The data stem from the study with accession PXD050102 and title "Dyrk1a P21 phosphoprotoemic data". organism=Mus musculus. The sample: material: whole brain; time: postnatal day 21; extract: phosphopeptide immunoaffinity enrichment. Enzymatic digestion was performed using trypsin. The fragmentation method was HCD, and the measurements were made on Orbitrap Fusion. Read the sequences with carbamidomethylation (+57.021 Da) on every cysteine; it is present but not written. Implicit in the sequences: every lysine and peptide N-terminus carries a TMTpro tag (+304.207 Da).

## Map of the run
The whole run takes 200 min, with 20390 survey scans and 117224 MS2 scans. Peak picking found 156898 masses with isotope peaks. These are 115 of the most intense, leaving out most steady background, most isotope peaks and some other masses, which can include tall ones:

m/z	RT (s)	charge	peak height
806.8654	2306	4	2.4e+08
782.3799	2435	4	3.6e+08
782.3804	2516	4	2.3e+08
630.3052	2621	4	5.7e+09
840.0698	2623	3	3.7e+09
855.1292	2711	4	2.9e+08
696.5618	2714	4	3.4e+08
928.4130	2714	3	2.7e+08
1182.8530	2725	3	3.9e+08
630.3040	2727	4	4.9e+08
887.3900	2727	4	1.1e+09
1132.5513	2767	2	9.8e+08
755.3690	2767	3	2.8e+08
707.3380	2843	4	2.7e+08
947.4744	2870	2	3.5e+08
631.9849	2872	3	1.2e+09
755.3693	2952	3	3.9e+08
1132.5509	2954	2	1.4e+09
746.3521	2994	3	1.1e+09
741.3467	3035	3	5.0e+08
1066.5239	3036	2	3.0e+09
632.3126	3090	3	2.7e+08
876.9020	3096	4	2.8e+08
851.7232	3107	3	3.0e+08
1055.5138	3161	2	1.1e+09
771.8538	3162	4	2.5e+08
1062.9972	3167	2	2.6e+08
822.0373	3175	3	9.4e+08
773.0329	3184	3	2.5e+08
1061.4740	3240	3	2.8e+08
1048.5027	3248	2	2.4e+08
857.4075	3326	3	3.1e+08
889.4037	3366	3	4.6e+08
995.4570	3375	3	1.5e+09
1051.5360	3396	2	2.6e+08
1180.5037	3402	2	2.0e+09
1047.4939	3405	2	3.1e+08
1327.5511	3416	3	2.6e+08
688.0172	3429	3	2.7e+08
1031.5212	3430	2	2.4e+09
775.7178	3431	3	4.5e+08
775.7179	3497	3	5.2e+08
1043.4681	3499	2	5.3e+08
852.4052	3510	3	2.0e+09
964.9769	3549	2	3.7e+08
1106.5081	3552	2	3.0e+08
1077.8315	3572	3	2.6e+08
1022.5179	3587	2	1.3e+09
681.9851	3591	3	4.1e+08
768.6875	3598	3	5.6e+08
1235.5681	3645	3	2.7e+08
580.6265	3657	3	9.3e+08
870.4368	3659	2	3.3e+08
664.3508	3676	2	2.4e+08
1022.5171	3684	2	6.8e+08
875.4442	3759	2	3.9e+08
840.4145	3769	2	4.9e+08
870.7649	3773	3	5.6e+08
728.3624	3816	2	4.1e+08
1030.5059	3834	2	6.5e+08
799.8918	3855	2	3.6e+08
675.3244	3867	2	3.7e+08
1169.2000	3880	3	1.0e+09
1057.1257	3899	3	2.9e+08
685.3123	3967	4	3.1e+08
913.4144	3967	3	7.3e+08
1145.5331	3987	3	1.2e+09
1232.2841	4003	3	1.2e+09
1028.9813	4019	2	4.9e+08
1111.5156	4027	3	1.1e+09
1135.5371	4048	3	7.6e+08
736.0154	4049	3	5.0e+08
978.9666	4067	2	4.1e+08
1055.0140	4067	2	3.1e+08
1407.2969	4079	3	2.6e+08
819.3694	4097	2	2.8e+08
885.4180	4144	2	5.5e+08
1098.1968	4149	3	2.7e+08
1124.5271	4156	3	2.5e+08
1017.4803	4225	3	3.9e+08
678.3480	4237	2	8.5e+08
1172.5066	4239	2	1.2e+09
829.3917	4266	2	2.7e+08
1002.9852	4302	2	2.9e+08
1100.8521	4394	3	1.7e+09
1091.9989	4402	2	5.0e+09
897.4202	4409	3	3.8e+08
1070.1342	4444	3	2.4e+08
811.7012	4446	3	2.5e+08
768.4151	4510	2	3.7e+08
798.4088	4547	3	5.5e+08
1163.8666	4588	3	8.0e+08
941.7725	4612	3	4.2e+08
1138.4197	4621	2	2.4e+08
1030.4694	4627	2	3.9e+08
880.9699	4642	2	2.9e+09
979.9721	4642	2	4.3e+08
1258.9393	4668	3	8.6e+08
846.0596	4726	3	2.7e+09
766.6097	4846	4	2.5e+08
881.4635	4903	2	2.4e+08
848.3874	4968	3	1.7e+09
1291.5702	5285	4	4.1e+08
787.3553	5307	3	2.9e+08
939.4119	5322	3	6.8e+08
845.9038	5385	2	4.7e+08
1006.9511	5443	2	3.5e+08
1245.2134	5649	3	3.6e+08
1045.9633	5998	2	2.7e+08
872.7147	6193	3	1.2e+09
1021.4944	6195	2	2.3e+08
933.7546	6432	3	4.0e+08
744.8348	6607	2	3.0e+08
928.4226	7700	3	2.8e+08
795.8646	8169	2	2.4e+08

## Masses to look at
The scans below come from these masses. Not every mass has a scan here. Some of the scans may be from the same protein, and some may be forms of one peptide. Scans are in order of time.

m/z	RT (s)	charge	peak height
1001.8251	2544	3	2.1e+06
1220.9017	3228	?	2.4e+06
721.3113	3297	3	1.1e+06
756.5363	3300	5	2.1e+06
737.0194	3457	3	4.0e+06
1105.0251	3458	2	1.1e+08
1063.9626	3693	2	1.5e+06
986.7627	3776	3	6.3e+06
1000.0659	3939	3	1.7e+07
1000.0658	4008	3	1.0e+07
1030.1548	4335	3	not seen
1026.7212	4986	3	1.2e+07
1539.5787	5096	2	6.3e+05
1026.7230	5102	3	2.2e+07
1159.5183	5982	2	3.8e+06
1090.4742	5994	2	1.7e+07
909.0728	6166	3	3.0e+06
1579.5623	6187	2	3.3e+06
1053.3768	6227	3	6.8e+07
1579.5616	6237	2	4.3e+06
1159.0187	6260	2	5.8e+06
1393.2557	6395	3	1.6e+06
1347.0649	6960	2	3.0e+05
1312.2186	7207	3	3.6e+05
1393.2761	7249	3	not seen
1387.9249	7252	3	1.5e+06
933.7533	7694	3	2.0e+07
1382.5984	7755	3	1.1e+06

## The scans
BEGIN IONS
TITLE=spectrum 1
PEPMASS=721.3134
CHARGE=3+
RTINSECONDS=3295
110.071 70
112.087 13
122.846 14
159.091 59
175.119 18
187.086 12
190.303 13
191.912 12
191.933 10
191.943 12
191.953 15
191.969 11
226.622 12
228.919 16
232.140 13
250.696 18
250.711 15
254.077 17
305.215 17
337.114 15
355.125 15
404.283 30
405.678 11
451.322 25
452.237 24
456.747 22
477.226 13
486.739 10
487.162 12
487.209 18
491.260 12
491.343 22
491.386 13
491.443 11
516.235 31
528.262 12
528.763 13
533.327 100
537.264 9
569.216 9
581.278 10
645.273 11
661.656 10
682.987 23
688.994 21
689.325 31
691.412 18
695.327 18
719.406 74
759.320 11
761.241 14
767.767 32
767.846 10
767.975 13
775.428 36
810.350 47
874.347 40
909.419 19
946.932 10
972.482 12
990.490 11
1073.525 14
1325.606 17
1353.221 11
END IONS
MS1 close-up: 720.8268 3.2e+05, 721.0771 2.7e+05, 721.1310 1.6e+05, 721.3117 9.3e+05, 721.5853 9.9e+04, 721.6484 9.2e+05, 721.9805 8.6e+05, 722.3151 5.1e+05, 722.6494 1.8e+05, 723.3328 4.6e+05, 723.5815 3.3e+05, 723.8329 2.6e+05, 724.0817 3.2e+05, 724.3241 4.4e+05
Best match: VEWSS[Phospho]DTVDNEHM[Oxidation]GR
Confidence in the match: moderate, 65%
Next best: VEWS[Phospho]SDTVDNEHM[Oxidation]GR [very low, 25%]; VEWSSDT[Phospho]VDNEHM[Oxidation]GR [very low, 10%]
From: E3 ubiquitin-protein ligase PPP1R11 (Ppp1r11, A5A4Y9)
What each peak is (best match): {"175.119": "y1+", "232.140": "y2+", "516.235": "y4+", "645.273": "y5+", "759.320": "y6+", "874.347": "y7+", "487.209": "y8++", "404.283": "b1+", "533.327": "b2+", "719.406": "b3+", "452.237": "y4-CH4SO+", "581.278": "y5-CH4SO+", "695.327": "y6-CH4SO+", "810.350": "y7-CH4SO+", "909.419": "y8-CH4SO+", "990.490": "b6-H3PO4+", "691.412": "a3+", "110.071": "H immonium", "112.087": "R-NH3 immonium", "159.091": "W immonium", "305.215": "intact tag"}

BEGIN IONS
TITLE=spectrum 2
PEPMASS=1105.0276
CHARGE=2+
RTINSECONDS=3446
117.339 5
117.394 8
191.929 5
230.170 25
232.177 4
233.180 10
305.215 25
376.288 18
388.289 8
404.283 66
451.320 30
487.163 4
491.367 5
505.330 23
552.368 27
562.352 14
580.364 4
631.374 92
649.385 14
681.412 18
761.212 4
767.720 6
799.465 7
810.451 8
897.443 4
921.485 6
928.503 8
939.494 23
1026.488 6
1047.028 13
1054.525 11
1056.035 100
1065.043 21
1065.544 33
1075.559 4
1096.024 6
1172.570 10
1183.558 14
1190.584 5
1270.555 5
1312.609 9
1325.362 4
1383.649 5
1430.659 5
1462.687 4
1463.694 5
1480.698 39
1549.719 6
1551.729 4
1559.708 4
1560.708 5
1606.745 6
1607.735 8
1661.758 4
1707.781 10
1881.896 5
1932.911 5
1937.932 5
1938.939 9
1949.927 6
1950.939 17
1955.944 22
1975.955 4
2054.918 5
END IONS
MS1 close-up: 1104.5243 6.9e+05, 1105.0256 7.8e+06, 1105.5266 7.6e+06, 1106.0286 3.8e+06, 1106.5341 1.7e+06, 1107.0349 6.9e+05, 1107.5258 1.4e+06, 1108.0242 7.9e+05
Best match: VTGS[Phospho]PAEEDEEETK
Confidence in the match: very high, 99%
From: Coilin (Coil, Q5SU73)
What each peak is: {"451.320": "y1+", "552.368": "y2+", "681.412": "y3+", "810.451": "y4+", "939.494": "y5+", "1054.525": "y6+", "1183.558": "y7+", "1312.609": "y8+", "1383.649": "y9+", "1480.698": "y10+", "404.283": "b1+", "505.330": "b2+", "562.352": "b3+", "897.443": "b6+", "1026.488": "b7+", "1270.555": "b9+", "921.485": "y5-H2O+", "1462.687": "y10-H2O+", "1549.719": "y11-H3PO4+", "1606.745": "y12-H3PO4+", "1707.781": "y13-H3PO4+", "631.374": "b4-H3PO4+", "799.465": "b6-H3PO4+", "928.503": "b7-H3PO4+", "1172.570": "b9-H3PO4+", "1430.659": "b11-H3PO4+", "1559.708": "b12-H3PO4+", "376.288": "a1+", "1056.035": "parent-H3PO4++", "1096.024": "parent-H2O++", "305.215": "intact tag", "1463.694": "y10-H2O+ 13C", "1560.708": "b12-H3PO4+ 13C", "1607.735": "y12-H3PO4+ 13C"}

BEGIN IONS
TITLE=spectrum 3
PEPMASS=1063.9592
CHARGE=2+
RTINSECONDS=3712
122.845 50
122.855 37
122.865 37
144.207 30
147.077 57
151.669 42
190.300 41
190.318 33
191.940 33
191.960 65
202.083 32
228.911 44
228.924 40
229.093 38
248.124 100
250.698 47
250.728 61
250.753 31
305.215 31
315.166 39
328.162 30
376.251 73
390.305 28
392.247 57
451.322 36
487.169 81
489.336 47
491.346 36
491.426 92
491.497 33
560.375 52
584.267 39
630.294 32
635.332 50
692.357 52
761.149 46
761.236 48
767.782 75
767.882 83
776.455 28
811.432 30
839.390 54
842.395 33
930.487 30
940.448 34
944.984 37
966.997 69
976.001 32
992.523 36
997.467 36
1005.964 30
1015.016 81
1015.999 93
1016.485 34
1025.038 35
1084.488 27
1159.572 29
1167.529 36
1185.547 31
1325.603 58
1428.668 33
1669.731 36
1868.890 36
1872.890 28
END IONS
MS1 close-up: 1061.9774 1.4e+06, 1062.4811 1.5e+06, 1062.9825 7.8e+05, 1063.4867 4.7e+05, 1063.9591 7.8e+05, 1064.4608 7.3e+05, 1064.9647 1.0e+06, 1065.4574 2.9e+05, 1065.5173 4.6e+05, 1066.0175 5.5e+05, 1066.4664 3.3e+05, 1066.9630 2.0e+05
Best match: SENGM[Oxidation]TGSTSS[Phospho]LNNVTQ
Confidence in the match: moderate, 80%
Next best: SENGM[Oxidation]TGSTS[Phospho]SLNNVTQ [very low, 15%]
From: FSD1-like protein (Fsd1l, Q8BYN5)
What each peak is (best match): {"147.077": "y1+", "248.124": "y2+", "392.247": "b1+", "635.332": "b3+", "692.357": "b4+", "839.390": "b5+", "940.448": "b6+", "997.467": "b7+", "1084.488": "b8+", "1185.547": "b9+", "1167.529": "b9-H2O+", "305.215": "intact tag"}

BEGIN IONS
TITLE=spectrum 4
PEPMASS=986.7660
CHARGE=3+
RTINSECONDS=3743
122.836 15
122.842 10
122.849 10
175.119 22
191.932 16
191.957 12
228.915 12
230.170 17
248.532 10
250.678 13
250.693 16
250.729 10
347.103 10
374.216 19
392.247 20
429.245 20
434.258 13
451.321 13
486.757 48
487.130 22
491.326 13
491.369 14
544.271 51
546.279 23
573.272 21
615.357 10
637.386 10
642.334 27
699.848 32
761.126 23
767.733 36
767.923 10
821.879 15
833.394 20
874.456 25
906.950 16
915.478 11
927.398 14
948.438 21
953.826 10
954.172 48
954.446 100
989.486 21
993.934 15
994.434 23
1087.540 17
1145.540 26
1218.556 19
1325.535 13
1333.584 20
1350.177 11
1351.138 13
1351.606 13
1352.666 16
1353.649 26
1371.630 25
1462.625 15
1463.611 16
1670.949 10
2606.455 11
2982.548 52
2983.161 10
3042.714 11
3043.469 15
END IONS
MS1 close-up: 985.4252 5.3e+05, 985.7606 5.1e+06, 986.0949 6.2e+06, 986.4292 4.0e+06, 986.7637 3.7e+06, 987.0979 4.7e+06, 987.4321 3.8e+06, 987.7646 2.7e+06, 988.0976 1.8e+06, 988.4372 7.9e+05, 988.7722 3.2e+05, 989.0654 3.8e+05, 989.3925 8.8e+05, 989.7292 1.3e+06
Best match: RPSPDDDLT[Phospho]DEDNDDMQLQAQR
Confidence in the match: very high, 98%
From: E3 ubiquitin-protein ligase NEDD4 (Nedd4, P46935)
What each peak is: {"175.119": "y1+", "374.216": "y3+", "615.357": "y5+", "874.456": "y7+", "989.486": "y8+", "1218.556": "y10+", "1333.584": "y11+", "1462.625": "y12+", "429.245": "b5++", "486.757": "b6++", "1087.540": "b7+", "544.271": "b7++", "642.334": "b9-H3PO4++", "699.848": "b10-H3PO4++", "821.879": "b12-H3PO4++", "993.934": "b15-H3PO4++", "994.434": "b15-H3PO4++ 13C"}

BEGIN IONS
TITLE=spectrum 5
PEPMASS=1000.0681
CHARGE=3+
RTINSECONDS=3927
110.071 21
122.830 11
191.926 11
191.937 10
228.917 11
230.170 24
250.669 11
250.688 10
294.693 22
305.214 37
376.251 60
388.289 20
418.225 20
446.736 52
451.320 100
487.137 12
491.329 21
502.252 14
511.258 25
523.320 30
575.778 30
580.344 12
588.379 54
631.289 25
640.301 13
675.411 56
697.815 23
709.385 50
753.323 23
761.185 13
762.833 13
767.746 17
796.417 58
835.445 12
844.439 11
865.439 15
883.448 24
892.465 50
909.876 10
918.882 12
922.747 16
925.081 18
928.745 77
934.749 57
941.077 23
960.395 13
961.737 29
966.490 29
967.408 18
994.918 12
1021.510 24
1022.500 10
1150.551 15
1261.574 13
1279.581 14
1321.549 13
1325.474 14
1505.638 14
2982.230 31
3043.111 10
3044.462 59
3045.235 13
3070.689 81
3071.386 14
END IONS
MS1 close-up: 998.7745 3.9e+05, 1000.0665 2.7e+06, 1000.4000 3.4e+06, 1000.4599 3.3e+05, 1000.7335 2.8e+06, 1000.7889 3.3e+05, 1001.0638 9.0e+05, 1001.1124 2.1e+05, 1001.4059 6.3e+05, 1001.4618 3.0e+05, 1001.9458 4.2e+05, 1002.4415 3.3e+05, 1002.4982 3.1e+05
Best match: AFGESST[Phospho]ES[Phospho]DEDEEEGCSHK
Confidence in the match: high, 90%
Next best: AFGESS[Phospho]TES[Phospho]DEDEEEGCSHK [very low, 5%]
From: E3 ubiquitin-protein ligase PPP1R11 (Ppp1r11, A5A4Y9)
What each peak is (best match): {"451.320": "y1+", "588.379": "y2+", "294.693": "y2++", "675.411": "y3+", "835.445": "y4+", "418.225": "y4++", "892.465": "y5+", "446.736": "y5++", "1021.510": "y6+", "511.258": "y6++", "1150.551": "y7+", "575.778": "y7++", "1279.581": "y8+", "640.301": "y8++", "697.815": "y9++", "376.251": "b1+", "523.320": "b2+", "580.344": "b3+", "709.385": "b4+", "796.417": "b5+", "883.448": "b6+", "502.252": "y6-H2O++", "1261.574": "y8-H2O+", "631.289": "y8-H2O++", "753.323": "y10-H2O++", "918.882": "y13-H3PO4++", "865.439": "b6-H2O+", "966.490": "b7-H3PO4+", "967.408": "parent-H3PO4+++", "110.071": "H immonium", "305.214": "intact tag"}

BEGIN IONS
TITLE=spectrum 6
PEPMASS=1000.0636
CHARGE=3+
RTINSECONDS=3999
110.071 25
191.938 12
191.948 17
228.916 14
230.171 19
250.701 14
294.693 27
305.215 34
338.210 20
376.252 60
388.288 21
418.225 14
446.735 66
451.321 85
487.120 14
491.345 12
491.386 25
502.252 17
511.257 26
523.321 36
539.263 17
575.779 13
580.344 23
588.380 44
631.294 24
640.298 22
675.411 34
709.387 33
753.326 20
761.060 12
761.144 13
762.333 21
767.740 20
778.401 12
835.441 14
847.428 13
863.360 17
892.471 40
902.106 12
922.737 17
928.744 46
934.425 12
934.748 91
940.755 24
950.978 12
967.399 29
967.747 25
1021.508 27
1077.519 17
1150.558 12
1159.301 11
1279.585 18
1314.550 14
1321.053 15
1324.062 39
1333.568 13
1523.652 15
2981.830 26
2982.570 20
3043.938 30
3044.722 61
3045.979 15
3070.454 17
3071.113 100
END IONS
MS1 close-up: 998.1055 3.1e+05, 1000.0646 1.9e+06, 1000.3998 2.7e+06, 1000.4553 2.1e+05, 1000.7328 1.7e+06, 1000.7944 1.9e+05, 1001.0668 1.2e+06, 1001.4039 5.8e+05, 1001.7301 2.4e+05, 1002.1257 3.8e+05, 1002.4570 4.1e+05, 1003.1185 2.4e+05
The same precursor as scan 5. A modification may sit on another residue here, which would move the fragments between the two sites. Recurring here: scan 5's y5+, y5++, y6+, y6++, y7+, y7++, y8+ and y8++.
Best match: AFGES[Phospho]S[Phospho]TESDEDEEEGCSHK
Confidence in the match: low, 55%
Next best: AFGES[Phospho]ST[Phospho]ESDEDEEEGCSHK [very low, 20%]; AFGESS[Phospho]T[Phospho]ESDEDEEEGCSHK [very low, 10%]
From: E3 ubiquitin-protein ligase PPP1R11 (Ppp1r11, A5A4Y9)
What each peak is (best match): {"451.321": "y1+", "588.380": "y2+", "294.693": "y2++", "675.411": "y3+", "338.210": "y3++", "835.441": "y4+", "418.225": "y4++", "892.471": "y5+", "446.735": "y5++", "1021.508": "y6+", "511.257": "y6++", "1150.558": "y7+", "575.779": "y7++", "1279.585": "y8+", "640.298": "y8++", "1523.652": "y10+", "762.333": "y10++", "863.360": "y12++", "376.252": "b1+", "523.321": "b2+", "580.344": "b3+", "709.387": "b4+", "502.252": "y6-H2O++", "631.294": "y8-H2O++", "753.326": "y10-H2O++", "778.401": "b5-H3PO4+", "967.399": "parent-H3PO4+++", "110.071": "H immonium", "305.215": "intact tag"}

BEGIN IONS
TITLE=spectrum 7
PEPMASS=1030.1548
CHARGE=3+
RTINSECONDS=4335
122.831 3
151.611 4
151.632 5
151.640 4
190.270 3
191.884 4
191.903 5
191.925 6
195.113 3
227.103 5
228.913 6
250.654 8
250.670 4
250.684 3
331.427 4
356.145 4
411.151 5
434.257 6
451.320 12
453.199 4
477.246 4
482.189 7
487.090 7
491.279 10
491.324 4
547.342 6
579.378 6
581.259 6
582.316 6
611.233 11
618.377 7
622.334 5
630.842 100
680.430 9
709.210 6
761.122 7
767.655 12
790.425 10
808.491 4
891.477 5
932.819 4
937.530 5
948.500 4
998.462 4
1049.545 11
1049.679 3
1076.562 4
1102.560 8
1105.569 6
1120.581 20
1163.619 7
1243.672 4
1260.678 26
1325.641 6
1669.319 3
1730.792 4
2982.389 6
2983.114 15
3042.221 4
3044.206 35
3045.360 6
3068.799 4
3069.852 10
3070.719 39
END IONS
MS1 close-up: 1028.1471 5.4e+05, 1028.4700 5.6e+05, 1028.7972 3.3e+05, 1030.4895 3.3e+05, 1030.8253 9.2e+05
Best match: ELAGDTGTAPES[Phospho]DAEPPEEQTQK
Confidence in the match: very high, 99%
From: Histone acetyltransferase KAT6B (Kat6b, Q8BRB7)
What each peak is: {"451.320": "y1+", "579.378": "y2+", "680.430": "y3+", "808.491": "y4+", "937.530": "y5+", "1163.619": "y7+", "582.316": "y7++", "1260.678": "y8+", "630.842": "y8++", "434.257": "b1+", "547.342": "b2+", "618.377": "b3+", "790.425": "b5+", "891.477": "b6+", "948.500": "b7+", "1049.545": "b8+", "1120.581": "b9+", "622.334": "y8-NH3++", "1102.560": "b9-H2O+", "1730.792": "b15-H3PO4+", "195.113": "int PP", "227.103": "int PE", "356.145": "int PEE", "453.199": "int EPPE", "581.259": "int PPEEQ", "709.210": "int PES[Phospho]DAE"}

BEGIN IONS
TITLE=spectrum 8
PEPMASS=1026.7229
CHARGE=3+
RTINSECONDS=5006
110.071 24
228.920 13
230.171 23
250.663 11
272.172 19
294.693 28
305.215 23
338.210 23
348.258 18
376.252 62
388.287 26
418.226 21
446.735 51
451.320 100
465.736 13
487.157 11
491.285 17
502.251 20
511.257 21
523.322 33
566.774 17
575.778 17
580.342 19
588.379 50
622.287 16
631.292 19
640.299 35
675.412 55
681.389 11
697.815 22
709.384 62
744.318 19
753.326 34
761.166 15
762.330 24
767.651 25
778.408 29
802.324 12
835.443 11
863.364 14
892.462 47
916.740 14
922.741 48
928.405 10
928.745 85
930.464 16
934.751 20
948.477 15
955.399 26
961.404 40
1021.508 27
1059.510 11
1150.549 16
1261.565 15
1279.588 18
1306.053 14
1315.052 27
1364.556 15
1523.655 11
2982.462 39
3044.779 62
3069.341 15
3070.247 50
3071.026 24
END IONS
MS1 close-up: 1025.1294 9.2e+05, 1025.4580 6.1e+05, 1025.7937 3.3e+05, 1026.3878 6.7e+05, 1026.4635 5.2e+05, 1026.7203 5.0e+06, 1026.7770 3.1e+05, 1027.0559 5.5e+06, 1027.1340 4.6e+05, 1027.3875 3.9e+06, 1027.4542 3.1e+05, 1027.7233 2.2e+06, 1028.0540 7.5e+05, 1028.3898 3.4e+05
Against scan 5, the neutral mass is about 79.96 Da heavier. Recurring here: scan 5's y5++, y6+, y6++, y7+, y7++, y8+, y8++ and y9++.
Best match: AFGES[Phospho]S[Phospho]T[Phospho]ESDEDEEEGCSHK
Confidence in the match: high, 85%
Next best: AFGES[Phospho]S[Phospho]TES[Phospho]DEDEEEGCSHK [very low, 5%]
From: E3 ubiquitin-protein ligase PPP1R11 (Ppp1r11, A5A4Y9)
What each peak is (best match): {"451.320": "y1+", "588.379": "y2+", "294.693": "y2++", "675.412": "y3+", "338.210": "y3++", "835.443": "y4+", "418.226": "y4++", "892.462": "y5+", "446.735": "y5++", "1021.508": "y6+", "511.257": "y6++", "1150.549": "y7+", "575.778": "y7++", "1279.588": "y8+", "640.299": "y8++", "697.815": "y9++", "1523.655": "y10+", "762.330": "y10++", "863.364": "y12++", "376.252": "b1+", "523.322": "b2+", "580.342": "b3+", "709.384": "b4+", "502.251": "y6-H2O++", "566.774": "y7-H2O++", "631.292": "y8-H2O++", "753.326": "y10-H2O++", "778.408": "b5-H3PO4+", "348.258": "a1+", "681.389": "a4+", "110.071": "H immonium", "305.215": "intact tag"}

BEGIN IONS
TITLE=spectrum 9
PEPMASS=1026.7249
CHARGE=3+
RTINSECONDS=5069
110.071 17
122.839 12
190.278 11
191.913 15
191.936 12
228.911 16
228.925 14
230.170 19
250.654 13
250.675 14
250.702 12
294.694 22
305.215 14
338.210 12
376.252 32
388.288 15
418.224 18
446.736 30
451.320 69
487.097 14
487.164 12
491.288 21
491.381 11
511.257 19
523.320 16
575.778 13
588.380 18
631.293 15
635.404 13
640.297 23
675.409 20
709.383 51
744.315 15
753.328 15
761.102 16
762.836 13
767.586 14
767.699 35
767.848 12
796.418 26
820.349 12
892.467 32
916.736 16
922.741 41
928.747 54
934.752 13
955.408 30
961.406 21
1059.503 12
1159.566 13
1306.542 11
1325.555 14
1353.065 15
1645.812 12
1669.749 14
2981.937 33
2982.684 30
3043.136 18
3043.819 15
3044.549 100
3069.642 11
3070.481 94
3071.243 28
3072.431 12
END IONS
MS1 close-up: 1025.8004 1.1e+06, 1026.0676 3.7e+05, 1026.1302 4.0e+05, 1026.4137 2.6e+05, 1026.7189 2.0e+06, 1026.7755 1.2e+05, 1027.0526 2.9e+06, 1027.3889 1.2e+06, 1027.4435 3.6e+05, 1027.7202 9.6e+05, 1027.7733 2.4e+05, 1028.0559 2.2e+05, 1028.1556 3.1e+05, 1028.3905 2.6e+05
The same precursor as scan 8. A modification may sit on another residue here, which would move the fragments between the two sites. Recurring here: that scan's y3+, y3++, y4++, y5+, y5++, y6++, y7++ and y8++.
Best match: AFGESS[Phospho]T[Phospho]ES[Phospho]DEDEEEGCSHK
Confidence in the match: moderate, 70%
From: E3 ubiquitin-protein ligase PPP1R11 (Ppp1r11, A5A4Y9), if the peptide is right
What each peak is: {"451.320": "y1+", "588.380": "y2+", "294.694": "y2++", "675.409": "y3+", "338.210": "y3++", "418.224": "y4++", "892.467": "y5+", "446.736": "y5++", "511.257": "y6++", "575.778": "y7++", "640.297": "y8++", "376.252": "b1+", "523.320": "b2+", "709.383": "b4+", "796.418": "b5+", "631.293": "y8-H2O++", "753.328": "y10-H2O++", "110.071": "H immonium", "305.215": "intact tag"}

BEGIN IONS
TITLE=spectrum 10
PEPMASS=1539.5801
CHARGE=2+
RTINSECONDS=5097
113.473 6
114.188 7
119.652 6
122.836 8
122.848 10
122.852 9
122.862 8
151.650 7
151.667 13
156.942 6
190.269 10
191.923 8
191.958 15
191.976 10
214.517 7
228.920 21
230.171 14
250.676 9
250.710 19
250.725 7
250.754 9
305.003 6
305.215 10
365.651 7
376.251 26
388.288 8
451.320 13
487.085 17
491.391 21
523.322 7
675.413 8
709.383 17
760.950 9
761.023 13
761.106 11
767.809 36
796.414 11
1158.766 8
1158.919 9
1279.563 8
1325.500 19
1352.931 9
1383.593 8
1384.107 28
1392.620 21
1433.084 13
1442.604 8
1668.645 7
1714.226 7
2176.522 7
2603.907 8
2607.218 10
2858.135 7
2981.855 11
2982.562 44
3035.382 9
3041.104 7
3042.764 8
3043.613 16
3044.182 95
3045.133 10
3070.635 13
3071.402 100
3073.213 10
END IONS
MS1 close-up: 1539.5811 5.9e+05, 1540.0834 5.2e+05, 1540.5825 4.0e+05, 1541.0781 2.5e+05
Same neutral mass as scan 8, at another charge, but 2 min later. A modification may sit on another residue here, which would move the fragments between the two sites. The peaks in common include scan 8's b1+, b2+, b4+, y1+ and y3+.
Best match: AFGESS[Phospho]T[Phospho]ES[Phospho]DEDEEEGCSHK
Confidence in the match: low, 60%
Next best: AFGES[Phospho]S[Phospho]TES[Phospho]DEDEEEGCSHK [very low, 5%]
From: E3 ubiquitin-protein ligase PPP1R11 (Ppp1r11, A5A4Y9), if the peptide is right
What each peak is (best match): {"451.320": "y1+", "675.413": "y3+", "376.251": "b1+", "523.322": "b2+", "709.383": "b4+", "796.414": "b5+", "305.215": "intact tag"}

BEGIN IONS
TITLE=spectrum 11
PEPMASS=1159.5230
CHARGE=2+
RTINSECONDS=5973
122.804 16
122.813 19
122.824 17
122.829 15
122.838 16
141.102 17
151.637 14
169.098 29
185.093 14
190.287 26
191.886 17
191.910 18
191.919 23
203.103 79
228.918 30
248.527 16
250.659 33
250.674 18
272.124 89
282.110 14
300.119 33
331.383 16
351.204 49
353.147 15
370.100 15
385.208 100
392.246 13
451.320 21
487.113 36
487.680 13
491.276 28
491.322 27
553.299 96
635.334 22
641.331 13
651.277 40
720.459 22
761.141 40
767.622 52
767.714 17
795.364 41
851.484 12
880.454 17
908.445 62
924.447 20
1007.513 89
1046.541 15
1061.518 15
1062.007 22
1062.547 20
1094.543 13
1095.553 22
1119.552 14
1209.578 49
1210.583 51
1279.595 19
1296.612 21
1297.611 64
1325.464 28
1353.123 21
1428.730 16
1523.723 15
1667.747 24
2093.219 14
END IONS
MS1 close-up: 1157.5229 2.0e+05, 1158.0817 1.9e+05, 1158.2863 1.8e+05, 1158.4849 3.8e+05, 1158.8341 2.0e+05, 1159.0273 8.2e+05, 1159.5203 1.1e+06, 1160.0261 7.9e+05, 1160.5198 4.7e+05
Best match: SNECLVSDSPEGSPALS[Phospho]PS isolated at M+1
Confidence in the match: very high, 99%
From: RUN domain-containing protein 3A (Rundc3a, O08576)
What each peak is: {"203.103": "y2+", "370.100": "y3+", "651.277": "y6+", "392.246": "b1+", "635.334": "b3+", "795.364": "b4+", "908.445": "b5+", "1007.513": "b6+", "1094.543": "b7+", "1209.578": "b8+", "1296.612": "b9+", "185.093": "y2-H2O+", "272.124": "y3-H3PO4+", "385.208": "y4-H3PO4+", "553.299": "y6-H3PO4+", "1279.595": "b9-NH3+", "880.454": "a5+", "141.102": "int PA-CO", "169.098": "int PA", "282.110": "int DSP-H2O", "300.119": "int DSP", "1095.553": "b7+ 13C", "1210.583": "b8+ 13C", "1297.611": "b9+ 13C"}

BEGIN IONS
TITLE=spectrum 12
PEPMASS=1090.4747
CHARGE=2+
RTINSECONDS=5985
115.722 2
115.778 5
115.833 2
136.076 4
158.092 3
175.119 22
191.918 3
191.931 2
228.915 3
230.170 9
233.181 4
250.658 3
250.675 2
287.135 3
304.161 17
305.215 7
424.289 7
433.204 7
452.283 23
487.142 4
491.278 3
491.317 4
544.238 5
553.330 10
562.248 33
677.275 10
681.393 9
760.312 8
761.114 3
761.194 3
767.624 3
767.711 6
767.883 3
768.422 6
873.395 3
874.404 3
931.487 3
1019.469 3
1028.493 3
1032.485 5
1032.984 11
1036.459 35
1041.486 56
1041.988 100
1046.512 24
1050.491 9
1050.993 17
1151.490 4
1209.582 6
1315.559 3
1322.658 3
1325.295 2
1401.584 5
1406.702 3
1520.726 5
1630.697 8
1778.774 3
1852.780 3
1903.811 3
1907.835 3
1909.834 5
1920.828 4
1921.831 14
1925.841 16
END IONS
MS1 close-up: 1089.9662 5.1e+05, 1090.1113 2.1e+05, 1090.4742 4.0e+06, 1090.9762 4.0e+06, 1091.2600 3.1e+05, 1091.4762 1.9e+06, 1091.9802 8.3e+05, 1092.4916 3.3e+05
Best match: FTQSYDYLT[Phospho]DEEER
Confidence in the match: very high, 99%
From: RUN domain-containing protein 3A (Rundc3a, O08576)
What each peak is: {"175.119": "y1+", "304.161": "y2+", "433.204": "y3+", "562.248": "y4+", "677.275": "y5+", "452.283": "b1+", "553.330": "b2+", "681.393": "b3+", "768.422": "b4+", "931.487": "b5+", "1046.512": "b6+", "1209.582": "b7+", "1322.658": "b8+", "158.092": "y1-NH3+", "287.135": "y2-NH3+", "544.238": "y4-H2O+", "760.312": "y6-H3PO4+", "873.395": "y7-H3PO4+", "1036.459": "y8-H3PO4+", "1151.490": "y9-H3PO4+", "1401.584": "y11-H3PO4+", "1630.697": "y13-H3PO4+", "1028.493": "b6-H2O+", "1520.726": "b10-H3PO4+", "424.289": "a1+", "1041.486": "parent-H3PO4++", "136.076": "Y immonium", "305.215": "intact tag", "874.404": "y7-H3PO4+ 13C", "1041.988": "parent-H3PO4++ 13C"}

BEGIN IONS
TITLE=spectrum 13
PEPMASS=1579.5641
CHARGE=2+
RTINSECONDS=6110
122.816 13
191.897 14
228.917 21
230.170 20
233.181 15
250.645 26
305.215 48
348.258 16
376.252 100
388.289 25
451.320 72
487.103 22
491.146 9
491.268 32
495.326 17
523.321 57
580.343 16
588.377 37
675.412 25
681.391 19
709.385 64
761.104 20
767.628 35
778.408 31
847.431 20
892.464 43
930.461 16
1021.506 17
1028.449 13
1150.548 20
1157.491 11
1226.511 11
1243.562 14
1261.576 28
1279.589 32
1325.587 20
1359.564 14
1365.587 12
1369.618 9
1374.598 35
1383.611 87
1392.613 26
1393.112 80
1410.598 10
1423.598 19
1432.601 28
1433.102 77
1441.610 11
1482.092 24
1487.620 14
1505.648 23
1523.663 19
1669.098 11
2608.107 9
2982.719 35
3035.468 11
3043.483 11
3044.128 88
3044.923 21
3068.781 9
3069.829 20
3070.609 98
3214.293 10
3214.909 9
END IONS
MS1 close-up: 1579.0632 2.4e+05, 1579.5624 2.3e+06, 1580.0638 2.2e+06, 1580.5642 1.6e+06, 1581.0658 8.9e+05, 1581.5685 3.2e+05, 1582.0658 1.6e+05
Relative to scan 8, this peptide measures about 79.97 Da heavier. Recurring here: scan 8's y1+, y2+, y3+, y5+, y6+, y7+, y8+ and y10+.
Best match: AFGES[Phospho]S[Phospho]T[Phospho]ES[Phospho]DEDEEEGCSHK
Confidence in the match: high, 95%
From: E3 ubiquitin-protein ligase PPP1R11 (Ppp1r11, A5A4Y9)
What each peak is: {"451.320": "y1+", "588.377": "y2+", "675.412": "y3+", "892.464": "y5+", "1021.506": "y6+", "1150.548": "y7+", "1279.589": "y8+", "1523.663": "y10+", "376.252": "b1+", "523.321": "b2+", "580.343": "b3+", "709.385": "b4+", "1261.576": "y8-H2O+", "1505.648": "y10-H2O+", "778.408": "b5-H3PO4+", "348.258": "a1+", "495.326": "a2+", "681.391": "a4+", "305.215": "intact tag"}

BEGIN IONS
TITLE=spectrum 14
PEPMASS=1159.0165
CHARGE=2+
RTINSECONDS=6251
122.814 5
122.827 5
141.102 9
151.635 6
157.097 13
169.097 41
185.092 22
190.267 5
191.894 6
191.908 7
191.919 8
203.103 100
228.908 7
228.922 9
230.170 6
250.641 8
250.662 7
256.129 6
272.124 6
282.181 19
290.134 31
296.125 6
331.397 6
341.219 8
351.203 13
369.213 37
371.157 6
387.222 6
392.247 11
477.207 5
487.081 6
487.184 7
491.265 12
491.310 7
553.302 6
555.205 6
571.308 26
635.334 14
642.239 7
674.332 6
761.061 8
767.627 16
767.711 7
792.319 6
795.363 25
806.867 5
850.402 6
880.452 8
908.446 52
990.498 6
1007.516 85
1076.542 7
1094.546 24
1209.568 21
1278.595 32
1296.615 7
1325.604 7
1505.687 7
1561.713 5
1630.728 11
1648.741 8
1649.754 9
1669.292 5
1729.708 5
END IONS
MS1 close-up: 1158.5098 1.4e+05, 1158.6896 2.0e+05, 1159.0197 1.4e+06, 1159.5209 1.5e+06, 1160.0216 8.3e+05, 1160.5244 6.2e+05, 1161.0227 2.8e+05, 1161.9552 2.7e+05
Best match: SNECLVSDSPEGS[Phospho]PALSPS
Confidence in the match: moderate, 75%
Next best: SNECLVSDS[Phospho]PEGSPALSPS [very low, 25%]
From: RUN domain-containing protein 3A (Rundc3a, O08576)
What each peak is (best match): {"203.103": "y2+", "290.134": "y3+", "571.308": "y6+", "392.247": "b1+", "635.334": "b3+", "795.363": "b4+", "908.446": "b5+", "1007.516": "b6+", "1094.546": "b7+", "1209.568": "b8+", "1296.615": "b9+", "185.092": "y2-H2O+", "272.124": "y3-H2O+", "553.302": "y6-H2O+", "1076.542": "b7-H2O+", "1278.595": "b9-H2O+", "1505.687": "b11-NH3+", "1561.713": "b12-H2O+", "1648.741": "b13-H3PO4+", "1729.708": "b13-NH3+", "880.452": "a5+", "141.102": "int PA-CO", "169.097": "int PA", "282.181": "int PAL", "369.213": "int PALS", "371.157": "int SPEG", "1649.754": "b13-H3PO4+ 13C"}

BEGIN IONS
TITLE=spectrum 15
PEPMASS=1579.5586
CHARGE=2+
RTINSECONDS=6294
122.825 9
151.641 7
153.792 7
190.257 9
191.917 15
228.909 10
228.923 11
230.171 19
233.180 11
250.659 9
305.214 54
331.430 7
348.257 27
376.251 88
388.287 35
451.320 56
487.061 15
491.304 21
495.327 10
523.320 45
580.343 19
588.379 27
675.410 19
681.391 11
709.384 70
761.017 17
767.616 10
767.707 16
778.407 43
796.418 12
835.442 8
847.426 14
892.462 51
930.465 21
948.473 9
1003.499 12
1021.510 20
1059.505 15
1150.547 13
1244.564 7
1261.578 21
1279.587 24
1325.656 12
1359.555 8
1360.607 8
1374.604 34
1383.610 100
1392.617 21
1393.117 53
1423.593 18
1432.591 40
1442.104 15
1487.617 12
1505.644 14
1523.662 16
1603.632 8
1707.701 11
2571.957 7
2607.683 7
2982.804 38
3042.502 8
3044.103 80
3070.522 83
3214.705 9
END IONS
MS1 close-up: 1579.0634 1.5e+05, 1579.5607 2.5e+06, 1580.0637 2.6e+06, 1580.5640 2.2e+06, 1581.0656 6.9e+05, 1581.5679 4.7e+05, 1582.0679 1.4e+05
Same precursor as scan 13, but 3 min later. The peaks in common include scan 13's y1+, y2+, y3+, y5+, y6+, y7+, y8+ and y10+.
Best match: AFGES[Phospho]S[Phospho]T[Phospho]ES[Phospho]DEDEEEGCSHK
Confidence in the match: low, 55%
From: E3 ubiquitin-protein ligase PPP1R11 (Ppp1r11, A5A4Y9), if the peptide is right
What each peak is: {"451.320": "y1+", "588.379": "y2+", "675.410": "y3+", "835.442": "y4+", "892.462": "y5+", "1021.510": "y6+", "1150.547": "y7+", "1279.587": "y8+", "1523.662": "y10+", "376.251": "b1+", "523.320": "b2+", "580.343": "b3+", "709.384": "b4+", "1003.499": "y6-H2O+", "1261.578": "y8-H2O+", "1505.644": "y10-H2O+", "1707.701": "y12-H3PO4+", "778.407": "b5-H3PO4+", "348.257": "a1+", "495.327": "a2+", "681.391": "a4+", "305.214": "intact tag"}

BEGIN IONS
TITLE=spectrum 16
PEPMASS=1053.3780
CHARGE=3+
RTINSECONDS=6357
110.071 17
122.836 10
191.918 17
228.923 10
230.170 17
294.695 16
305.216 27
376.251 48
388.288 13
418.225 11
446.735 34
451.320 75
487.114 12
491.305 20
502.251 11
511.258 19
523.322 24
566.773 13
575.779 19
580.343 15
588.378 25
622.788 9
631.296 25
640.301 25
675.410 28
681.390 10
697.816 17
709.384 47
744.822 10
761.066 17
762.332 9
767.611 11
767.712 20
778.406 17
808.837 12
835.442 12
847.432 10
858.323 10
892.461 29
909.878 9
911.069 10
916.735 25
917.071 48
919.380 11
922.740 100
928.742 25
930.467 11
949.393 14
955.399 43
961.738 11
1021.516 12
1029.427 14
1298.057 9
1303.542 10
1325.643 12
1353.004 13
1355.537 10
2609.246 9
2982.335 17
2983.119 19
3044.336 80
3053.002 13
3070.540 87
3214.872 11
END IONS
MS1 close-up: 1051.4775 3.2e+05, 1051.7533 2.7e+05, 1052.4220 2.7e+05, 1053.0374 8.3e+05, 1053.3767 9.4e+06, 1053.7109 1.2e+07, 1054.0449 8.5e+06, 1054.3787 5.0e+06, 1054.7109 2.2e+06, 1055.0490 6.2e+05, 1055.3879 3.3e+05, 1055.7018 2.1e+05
Same neutral mass as scan 13, in a different charge state, but 4 min later. The peaks in common include that scan's b2+, b3+, b4+, y1+, y2+, y3+, y5+ and y6+.
Best match: AFGES[Phospho]S[Phospho]T[Phospho]ES[Phospho]DEDEEEGCSHK
Confidence in the match: high, 95%
From: E3 ubiquitin-protein ligase PPP1R11 (Ppp1r11, A5A4Y9)
What each peak is: {"451.320": "y1+", "588.378": "y2+", "294.695": "y2++", "675.410": "y3+", "835.442": "y4+", "418.225": "y4++", "892.461": "y5+", "446.735": "y5++", "1021.516": "y6+", "511.258": "y6++", "575.779": "y7++", "640.301": "y8++", "697.816": "y9++", "762.332": "y10++", "376.251": "b1+", "523.322": "b2+", "580.343": "b3+", "709.384": "b4+", "502.251": "y6-H2O++", "566.773": "y7-H2O++", "631.296": "y8-H2O++", "778.406": "b5-H3PO4+", "681.390": "a4+", "110.071": "H immonium", "305.216": "intact tag"}

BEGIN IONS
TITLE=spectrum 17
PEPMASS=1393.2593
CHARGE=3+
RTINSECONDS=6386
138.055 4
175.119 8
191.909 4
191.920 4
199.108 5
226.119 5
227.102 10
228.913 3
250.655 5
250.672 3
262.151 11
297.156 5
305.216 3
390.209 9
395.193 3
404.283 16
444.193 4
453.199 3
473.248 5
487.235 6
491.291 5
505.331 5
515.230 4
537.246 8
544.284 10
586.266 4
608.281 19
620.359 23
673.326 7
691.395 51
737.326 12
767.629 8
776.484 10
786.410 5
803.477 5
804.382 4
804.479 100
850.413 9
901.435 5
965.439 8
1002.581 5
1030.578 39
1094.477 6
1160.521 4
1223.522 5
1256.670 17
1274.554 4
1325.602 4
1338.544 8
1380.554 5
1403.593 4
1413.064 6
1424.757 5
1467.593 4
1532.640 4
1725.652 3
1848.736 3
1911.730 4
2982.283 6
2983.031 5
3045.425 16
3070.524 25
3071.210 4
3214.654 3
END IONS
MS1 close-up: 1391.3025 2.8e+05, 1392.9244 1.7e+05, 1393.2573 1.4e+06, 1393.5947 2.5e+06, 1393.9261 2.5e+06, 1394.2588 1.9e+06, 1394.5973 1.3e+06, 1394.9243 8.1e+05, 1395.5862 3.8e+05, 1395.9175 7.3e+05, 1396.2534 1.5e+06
Best match: VTDALPEPEPAGAM[Oxidation]AAS[Phospho]EEGEEEEDEEDLEAM[Oxidation]QSR
Confidence in the match: very high, 99%
From: Charged multivesicular body protein 3 (Chmp3, Q9CQ10)
What each peak is: {"175.119": "y1+", "262.151": "y2+", "390.209": "y3+", "537.246": "y4+", "608.281": "y5+", "737.326": "y6+", "850.413": "y7+", "965.439": "y8+", "1094.477": "y9+", "1223.522": "y10+", "1338.544": "y11+", "1467.593": "y12+", "1911.730": "y16+", "404.283": "b1+", "505.331": "b2+", "620.359": "b3+", "691.395": "b4+", "804.479": "b5+", "1030.578": "b7+", "1256.670": "b9+", "1424.757": "b11+", "473.248": "y4-CH4SO+", "544.284": "y5-CH4SO+", "673.326": "y6-CH4SO+", "786.410": "y7-CH4SO+", "901.435": "y8-CH4SO+", "1274.554": "y11-CH4SO+", "1403.593": "y12-CH4SO+", "1532.640": "y13-CH4SO+", "776.484": "a5+", "1002.581": "a7+", "199.108": "int PE-CO", "226.119": "int PAG", "227.102": "int PE", "297.156": "int PAGA", "395.193": "int PEPA", "444.193": "int PAGAM[Oxidation]", "453.199": "int PEPE", "515.230": "int PAGAM[Oxidation]A", "305.216": "intact tag"}

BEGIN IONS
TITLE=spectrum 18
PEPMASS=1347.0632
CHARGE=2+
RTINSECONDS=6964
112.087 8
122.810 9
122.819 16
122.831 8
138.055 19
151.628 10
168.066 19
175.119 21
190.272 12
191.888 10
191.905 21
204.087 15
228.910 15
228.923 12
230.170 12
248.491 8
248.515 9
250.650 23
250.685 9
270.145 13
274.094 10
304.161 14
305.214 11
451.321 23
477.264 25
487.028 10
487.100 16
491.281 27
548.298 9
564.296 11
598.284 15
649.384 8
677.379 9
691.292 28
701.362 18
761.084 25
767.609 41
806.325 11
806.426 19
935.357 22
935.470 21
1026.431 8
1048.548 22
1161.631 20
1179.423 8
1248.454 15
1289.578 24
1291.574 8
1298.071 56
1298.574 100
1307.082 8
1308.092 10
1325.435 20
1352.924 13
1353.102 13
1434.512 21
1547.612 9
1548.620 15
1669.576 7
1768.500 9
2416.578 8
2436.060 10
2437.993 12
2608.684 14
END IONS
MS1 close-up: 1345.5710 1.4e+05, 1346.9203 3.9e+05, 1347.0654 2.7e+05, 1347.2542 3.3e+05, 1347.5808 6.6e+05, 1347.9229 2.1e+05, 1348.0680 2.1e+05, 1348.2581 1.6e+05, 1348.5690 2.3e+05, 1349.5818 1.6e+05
Best match: GDSIEEILADS[Phospho]EDEDEEEER
Confidence in the match: very high, 99%
From: RRP12-like protein (Rrp12, Q6P5B0)
What each peak is: {"175.119": "y1+", "304.161": "y2+", "691.292": "y5+", "806.325": "y6+", "935.357": "y7+", "1179.423": "y9+", "477.264": "b2+", "564.296": "b3+", "677.379": "b4+", "806.426": "b5+", "935.470": "b6+", "1048.548": "b7+", "1161.631": "b8+", "1248.454": "y10-H3PO4+", "1434.512": "y12-H3PO4+", "1547.612": "y13-H3PO4+", "649.384": "a4+", "1298.071": "parent-H3PO4++", "112.087": "R-NH3 immonium", "305.214": "intact tag", "1298.574": "parent-H3PO4++ 13C", "1548.620": "y13-H3PO4+ 13C"}

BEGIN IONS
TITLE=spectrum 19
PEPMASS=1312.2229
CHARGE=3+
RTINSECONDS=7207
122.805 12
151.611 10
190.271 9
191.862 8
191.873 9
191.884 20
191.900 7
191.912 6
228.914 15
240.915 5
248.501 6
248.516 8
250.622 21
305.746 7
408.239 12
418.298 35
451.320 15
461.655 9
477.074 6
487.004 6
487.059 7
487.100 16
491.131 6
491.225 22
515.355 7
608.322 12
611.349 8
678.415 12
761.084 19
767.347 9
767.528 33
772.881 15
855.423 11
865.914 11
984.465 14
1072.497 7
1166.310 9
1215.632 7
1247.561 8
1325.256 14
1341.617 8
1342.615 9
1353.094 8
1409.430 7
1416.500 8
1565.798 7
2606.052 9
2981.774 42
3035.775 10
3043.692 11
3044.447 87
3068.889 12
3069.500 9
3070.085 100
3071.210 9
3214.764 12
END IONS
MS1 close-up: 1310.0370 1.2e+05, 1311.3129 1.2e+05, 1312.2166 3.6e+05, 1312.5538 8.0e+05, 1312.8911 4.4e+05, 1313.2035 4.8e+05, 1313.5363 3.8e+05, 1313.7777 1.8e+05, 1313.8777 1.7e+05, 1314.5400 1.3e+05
Best match: LPYHLGDDAEEGEVS[Phospho]DEDS[Phospho]ADEIEDECK
Confidence in the match: high, 90%
From: 1-phosphatidylinositol 4,5-bisphosphate phosphodiesterase eta-1 (Plch1, Q4KWH5)
What each peak is: {"451.320": "y1+", "611.349": "y2+", "855.423": "y4+", "984.465": "y5+", "1341.617": "y8+", "418.298": "b1+", "515.355": "b2+", "678.415": "b3+", "408.239": "b4++", "1215.632": "b8+", "608.322": "b8++", "772.881": "b11++", "865.914": "b13++", "1342.615": "y8+ 13C"}

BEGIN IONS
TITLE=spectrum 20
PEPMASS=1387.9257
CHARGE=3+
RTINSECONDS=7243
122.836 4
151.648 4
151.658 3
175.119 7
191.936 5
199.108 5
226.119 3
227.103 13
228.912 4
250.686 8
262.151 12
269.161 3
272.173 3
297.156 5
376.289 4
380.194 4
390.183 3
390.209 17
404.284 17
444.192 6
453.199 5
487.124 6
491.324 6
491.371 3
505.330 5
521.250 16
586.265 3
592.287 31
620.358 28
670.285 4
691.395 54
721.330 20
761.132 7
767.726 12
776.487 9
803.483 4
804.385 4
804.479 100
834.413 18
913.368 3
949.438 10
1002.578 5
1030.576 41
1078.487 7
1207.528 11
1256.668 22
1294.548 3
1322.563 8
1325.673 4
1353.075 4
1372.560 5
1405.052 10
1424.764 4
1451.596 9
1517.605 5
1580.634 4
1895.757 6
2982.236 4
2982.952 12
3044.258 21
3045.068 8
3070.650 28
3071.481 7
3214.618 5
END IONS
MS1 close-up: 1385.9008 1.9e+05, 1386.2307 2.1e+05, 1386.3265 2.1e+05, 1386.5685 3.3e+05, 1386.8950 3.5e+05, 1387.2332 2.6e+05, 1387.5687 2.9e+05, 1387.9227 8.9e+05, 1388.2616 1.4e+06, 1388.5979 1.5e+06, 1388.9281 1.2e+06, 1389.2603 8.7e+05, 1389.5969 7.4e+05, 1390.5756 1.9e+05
Compared with scan 17, this peptide measures about 16.00 Da lighter. Shared peaks include that scan's b4+, b5+, b7+, b9+, b11+, y1+, y2+ and y3+. Moved by the same mass: scan 17's y4+ to 521.250, y5+ to 592.287, y6+ to 721.330, y7+ to 834.413, y8+ to 949.438.
Best match: VTDALPEPEPAGAM[Oxidation]AAS[Phospho]EEGEEEEDEEDLEAMQSR
Confidence in the match: very high, 99%
From: Charged multivesicular body protein 3 (Chmp3, Q9CQ10)
What each peak is: {"175.119": "y1+", "262.151": "y2+", "390.209": "y3+", "521.250": "y4+", "592.287": "y5+", "721.330": "y6+", "834.413": "y7+", "949.438": "y8+", "1078.487": "y9+", "1207.528": "y10+", "1322.563": "y11+", "1451.596": "y12+", "1580.634": "y13+", "1895.757": "y16+", "404.284": "b1+", "505.330": "b2+", "620.358": "b3+", "691.395": "b4+", "804.479": "b5+", "1030.576": "b7+", "1256.668": "b9+", "1424.764": "b11+", "1517.605": "y28-H3PO4++", "376.289": "a1+", "776.487": "a5+", "1002.578": "a7+", "199.108": "int PE-CO", "226.119": "int PAG", "227.103": "int PE", "297.156": "int PAGA", "444.192": "int PAGAM[Oxidation]", "453.199": "int PEPE"}

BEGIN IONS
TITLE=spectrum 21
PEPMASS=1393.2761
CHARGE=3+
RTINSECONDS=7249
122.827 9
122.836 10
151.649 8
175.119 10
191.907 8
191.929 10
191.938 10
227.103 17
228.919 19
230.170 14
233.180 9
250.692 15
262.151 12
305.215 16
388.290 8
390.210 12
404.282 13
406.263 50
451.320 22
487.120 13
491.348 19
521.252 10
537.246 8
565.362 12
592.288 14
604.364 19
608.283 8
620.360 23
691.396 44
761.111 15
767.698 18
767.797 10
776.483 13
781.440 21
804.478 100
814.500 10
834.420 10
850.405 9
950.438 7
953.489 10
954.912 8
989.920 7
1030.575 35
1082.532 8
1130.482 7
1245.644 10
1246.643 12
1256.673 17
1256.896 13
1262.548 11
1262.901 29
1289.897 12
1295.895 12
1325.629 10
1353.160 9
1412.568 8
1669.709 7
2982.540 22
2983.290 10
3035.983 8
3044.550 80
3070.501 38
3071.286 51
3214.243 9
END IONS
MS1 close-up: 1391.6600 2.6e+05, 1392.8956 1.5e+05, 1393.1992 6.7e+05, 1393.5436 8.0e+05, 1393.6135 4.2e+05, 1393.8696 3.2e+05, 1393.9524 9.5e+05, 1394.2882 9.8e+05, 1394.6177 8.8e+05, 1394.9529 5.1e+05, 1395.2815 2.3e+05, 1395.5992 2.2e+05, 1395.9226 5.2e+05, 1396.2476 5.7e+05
Same precursor as scan 17, but 14 min later. Recurring here: scan 17's b7+, b9+, y1+, y2+, y3+, y4+, y5+ and y7+.
Best match: VTDALPEPEPAGAM[Oxidation]AAS[Phospho]EEGEEEEDEEDLEAM[Oxidation]QSR
Confidence in the match: high, 90%
From: Charged multivesicular body protein 3 (Chmp3, Q9CQ10)
What each peak is: {"175.119": "y1+", "262.151": "y2+", "390.210": "y3+", "537.246": "y4+", "608.283": "y5+", "850.405": "y7+", "404.282": "b1+", "620.360": "b3+", "691.396": "b4+", "804.478": "b5+", "1030.575": "b7+", "1256.673": "b9+", "1412.568": "y26-H3PO4++", "776.483": "a5+", "305.215": "intact tag"}

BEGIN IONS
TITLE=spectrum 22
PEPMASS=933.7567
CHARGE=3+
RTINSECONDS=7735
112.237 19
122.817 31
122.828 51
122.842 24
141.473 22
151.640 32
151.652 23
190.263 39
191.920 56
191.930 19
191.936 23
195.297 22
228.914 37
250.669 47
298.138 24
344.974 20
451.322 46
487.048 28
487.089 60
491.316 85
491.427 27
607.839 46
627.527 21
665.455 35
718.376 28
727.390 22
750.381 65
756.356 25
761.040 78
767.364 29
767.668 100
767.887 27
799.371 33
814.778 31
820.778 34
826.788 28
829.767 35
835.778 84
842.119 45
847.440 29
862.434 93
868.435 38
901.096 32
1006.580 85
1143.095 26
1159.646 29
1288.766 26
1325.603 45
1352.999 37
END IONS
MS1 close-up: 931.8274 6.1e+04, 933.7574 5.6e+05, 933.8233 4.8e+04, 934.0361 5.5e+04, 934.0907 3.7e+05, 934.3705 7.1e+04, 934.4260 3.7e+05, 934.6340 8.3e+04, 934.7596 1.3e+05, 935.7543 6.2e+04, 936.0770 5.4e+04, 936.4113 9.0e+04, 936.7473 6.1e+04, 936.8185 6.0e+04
Best match: no confident match

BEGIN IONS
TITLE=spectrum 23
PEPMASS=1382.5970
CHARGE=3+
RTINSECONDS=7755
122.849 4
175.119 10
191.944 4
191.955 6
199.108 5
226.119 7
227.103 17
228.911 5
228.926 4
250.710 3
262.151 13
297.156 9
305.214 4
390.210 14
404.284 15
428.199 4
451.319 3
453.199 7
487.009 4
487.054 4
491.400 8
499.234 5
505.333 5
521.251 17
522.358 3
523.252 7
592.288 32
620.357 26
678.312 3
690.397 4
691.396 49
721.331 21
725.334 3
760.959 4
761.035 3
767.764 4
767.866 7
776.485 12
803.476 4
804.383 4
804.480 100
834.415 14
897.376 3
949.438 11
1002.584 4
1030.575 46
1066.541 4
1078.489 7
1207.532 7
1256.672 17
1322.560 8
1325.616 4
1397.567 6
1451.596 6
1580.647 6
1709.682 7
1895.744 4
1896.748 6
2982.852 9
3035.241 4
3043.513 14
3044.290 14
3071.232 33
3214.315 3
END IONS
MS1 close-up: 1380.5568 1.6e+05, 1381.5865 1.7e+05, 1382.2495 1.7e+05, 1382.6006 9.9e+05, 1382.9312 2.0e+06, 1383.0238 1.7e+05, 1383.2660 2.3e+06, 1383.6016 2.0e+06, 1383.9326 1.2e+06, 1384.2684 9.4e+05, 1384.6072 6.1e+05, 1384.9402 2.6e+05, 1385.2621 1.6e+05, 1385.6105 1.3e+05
Relative to scan 20, the neutral mass is about 15.99 Da lighter. The peaks in common include scan 20's y7+, y8+, y9+, y10+, y11+, y12+, y13+ and y16+.
Best match: VTDALPEPEPAGAMAAS[Phospho]EEGEEEEDEEDLEAMQSR
Confidence in the match: very high, 99%
From: Charged multivesicular body protein 3 (Chmp3, Q9CQ10)
What each peak is: {"175.119": "y1+", "262.151": "y2+", "390.210": "y3+", "521.251": "y4+", "592.288": "y5+", "721.331": "y6+", "834.415": "y7+", "949.438": "y8+", "1078.489": "y9+", "1207.532": "y10+", "1322.560": "y11+", "1451.596": "y12+", "1580.647": "y13+", "1709.682": "y14+", "1895.744": "y16+", "404.284": "b1+", "505.333": "b2+", "620.357": "b3+", "691.396": "b4+", "804.480": "b5+", "1030.575": "b7+", "1256.672": "b9+", "776.485": "a5+", "1002.584": "a7+", "199.108": "int PE-CO", "226.119": "int PAG", "227.103": "int PE", "297.156": "int PAGA", "428.199": "int PAGAM", "453.199": "int PEPE", "499.234": "int PAGAMA", "523.252": "int PEPAGA", "305.214": "intact tag", "1896.748": "y16+ 13C"}

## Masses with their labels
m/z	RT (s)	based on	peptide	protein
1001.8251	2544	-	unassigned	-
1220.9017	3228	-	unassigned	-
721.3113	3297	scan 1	VEWSS[Phospho]DTVDNEHM[Oxidation]GR (site uncertain)	Ppp1r11
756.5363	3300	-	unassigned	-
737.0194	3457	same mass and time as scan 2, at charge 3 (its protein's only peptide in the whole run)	VTGS[Phospho]PAEEDEEETK	Coil (rests on one peptide)
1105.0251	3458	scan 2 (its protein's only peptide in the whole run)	VTGS[Phospho]PAEEDEEETK	Coil (rests on one peptide)
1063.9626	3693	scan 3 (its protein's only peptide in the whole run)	SENGM[Oxidation]TGSTSS[Phospho]LNNVTQ (site uncertain)	Fsd1l (rests on one peptide)
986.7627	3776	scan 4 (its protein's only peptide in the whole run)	RPSPDDDLT[Phospho]DEDNDDMQLQAQR	Nedd4 (rests on one peptide)
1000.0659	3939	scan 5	AFGESST[Phospho]ES[Phospho]DEDEEEGCSHK (site uncertain)	Ppp1r11
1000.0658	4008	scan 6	AFGES[Phospho]S[Phospho]TESDEDEEEGCSHK (site uncertain)	Ppp1r11
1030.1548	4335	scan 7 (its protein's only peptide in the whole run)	ELAGDTGTAPES[Phospho]DAEPPEEQTQK	Kat6b (rests on one peptide)
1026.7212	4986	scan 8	AFGES[Phospho]S[Phospho]T[Phospho]ESDEDEEEGCSHK (site uncertain)	Ppp1r11
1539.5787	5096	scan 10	AFGESS[Phospho]T[Phospho]ES[Phospho]DEDEEEGCSHK (uncertain)	Ppp1r11, if the peptide is right
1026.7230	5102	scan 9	AFGESS[Phospho]T[Phospho]ES[Phospho]DEDEEEGCSHK (uncertain)	Ppp1r11, if the peptide is right
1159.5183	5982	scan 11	SNECLVSDSPEGSPALS[Phospho]PS isolated at M+1	Rundc3a
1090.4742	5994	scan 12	FTQSYDYLT[Phospho]DEEER	Rundc3a
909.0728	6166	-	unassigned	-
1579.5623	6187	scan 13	AFGES[Phospho]S[Phospho]T[Phospho]ES[Phospho]DEDEEEGCSHK	Ppp1r11
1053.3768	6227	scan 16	AFGES[Phospho]S[Phospho]T[Phospho]ES[Phospho]DEDEEEGCSHK	Ppp1r11
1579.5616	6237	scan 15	AFGES[Phospho]S[Phospho]T[Phospho]ES[Phospho]DEDEEEGCSHK (uncertain)	Ppp1r11, if the peptide is right
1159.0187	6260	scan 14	SNECLVSDSPEGS[Phospho]PALSPS (site uncertain)	Rundc3a
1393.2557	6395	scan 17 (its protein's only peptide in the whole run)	VTDALPEPEPAGAM[Oxidation]AAS[Phospho]EEGEEEEDEEDLEAM[Oxidation]QSR	Chmp3 (rests on one peptide)
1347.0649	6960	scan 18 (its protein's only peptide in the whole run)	GDSIEEILADS[Phospho]EDEDEEEER	Rrp12 (rests on one peptide)
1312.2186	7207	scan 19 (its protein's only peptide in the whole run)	LPYHLGDDAEEGEVS[Phospho]DEDS[Phospho]ADEIEDECK	Plch1 (rests on one peptide)
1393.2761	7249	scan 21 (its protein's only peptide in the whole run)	VTDALPEPEPAGAM[Oxidation]AAS[Phospho]EEGEEEEDEEDLEAM[Oxidation]QSR	Chmp3 (rests on one peptide)
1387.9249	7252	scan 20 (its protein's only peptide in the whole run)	VTDALPEPEPAGAM[Oxidation]AAS[Phospho]EEGEEEEDEEDLEAMQSR	Chmp3 (rests on one peptide)
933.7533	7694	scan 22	unassigned	-
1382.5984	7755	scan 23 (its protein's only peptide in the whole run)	VTDALPEPEPAGAMAAS[Phospho]EEGEEEEDEEDLEAMQSR	Chmp3 (rests on one peptide)

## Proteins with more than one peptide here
- Scans 1, 5, 6, 8, 13 and 16: 2 peptides of E3 ubiquitin-protein ligase PPP1R11 (Ppp1r11, A5A4Y9). These scans cover residues 46-60 and 74-93 of its 131 residues. Scans 9, 10 and 15 may belong here too.
- Scans 11, 12 and 14: 2 peptides of RUN domain-containing protein 3A (Rundc3a, O08576). These scans cover residues 207-220 and 428-446 of its 446 residues.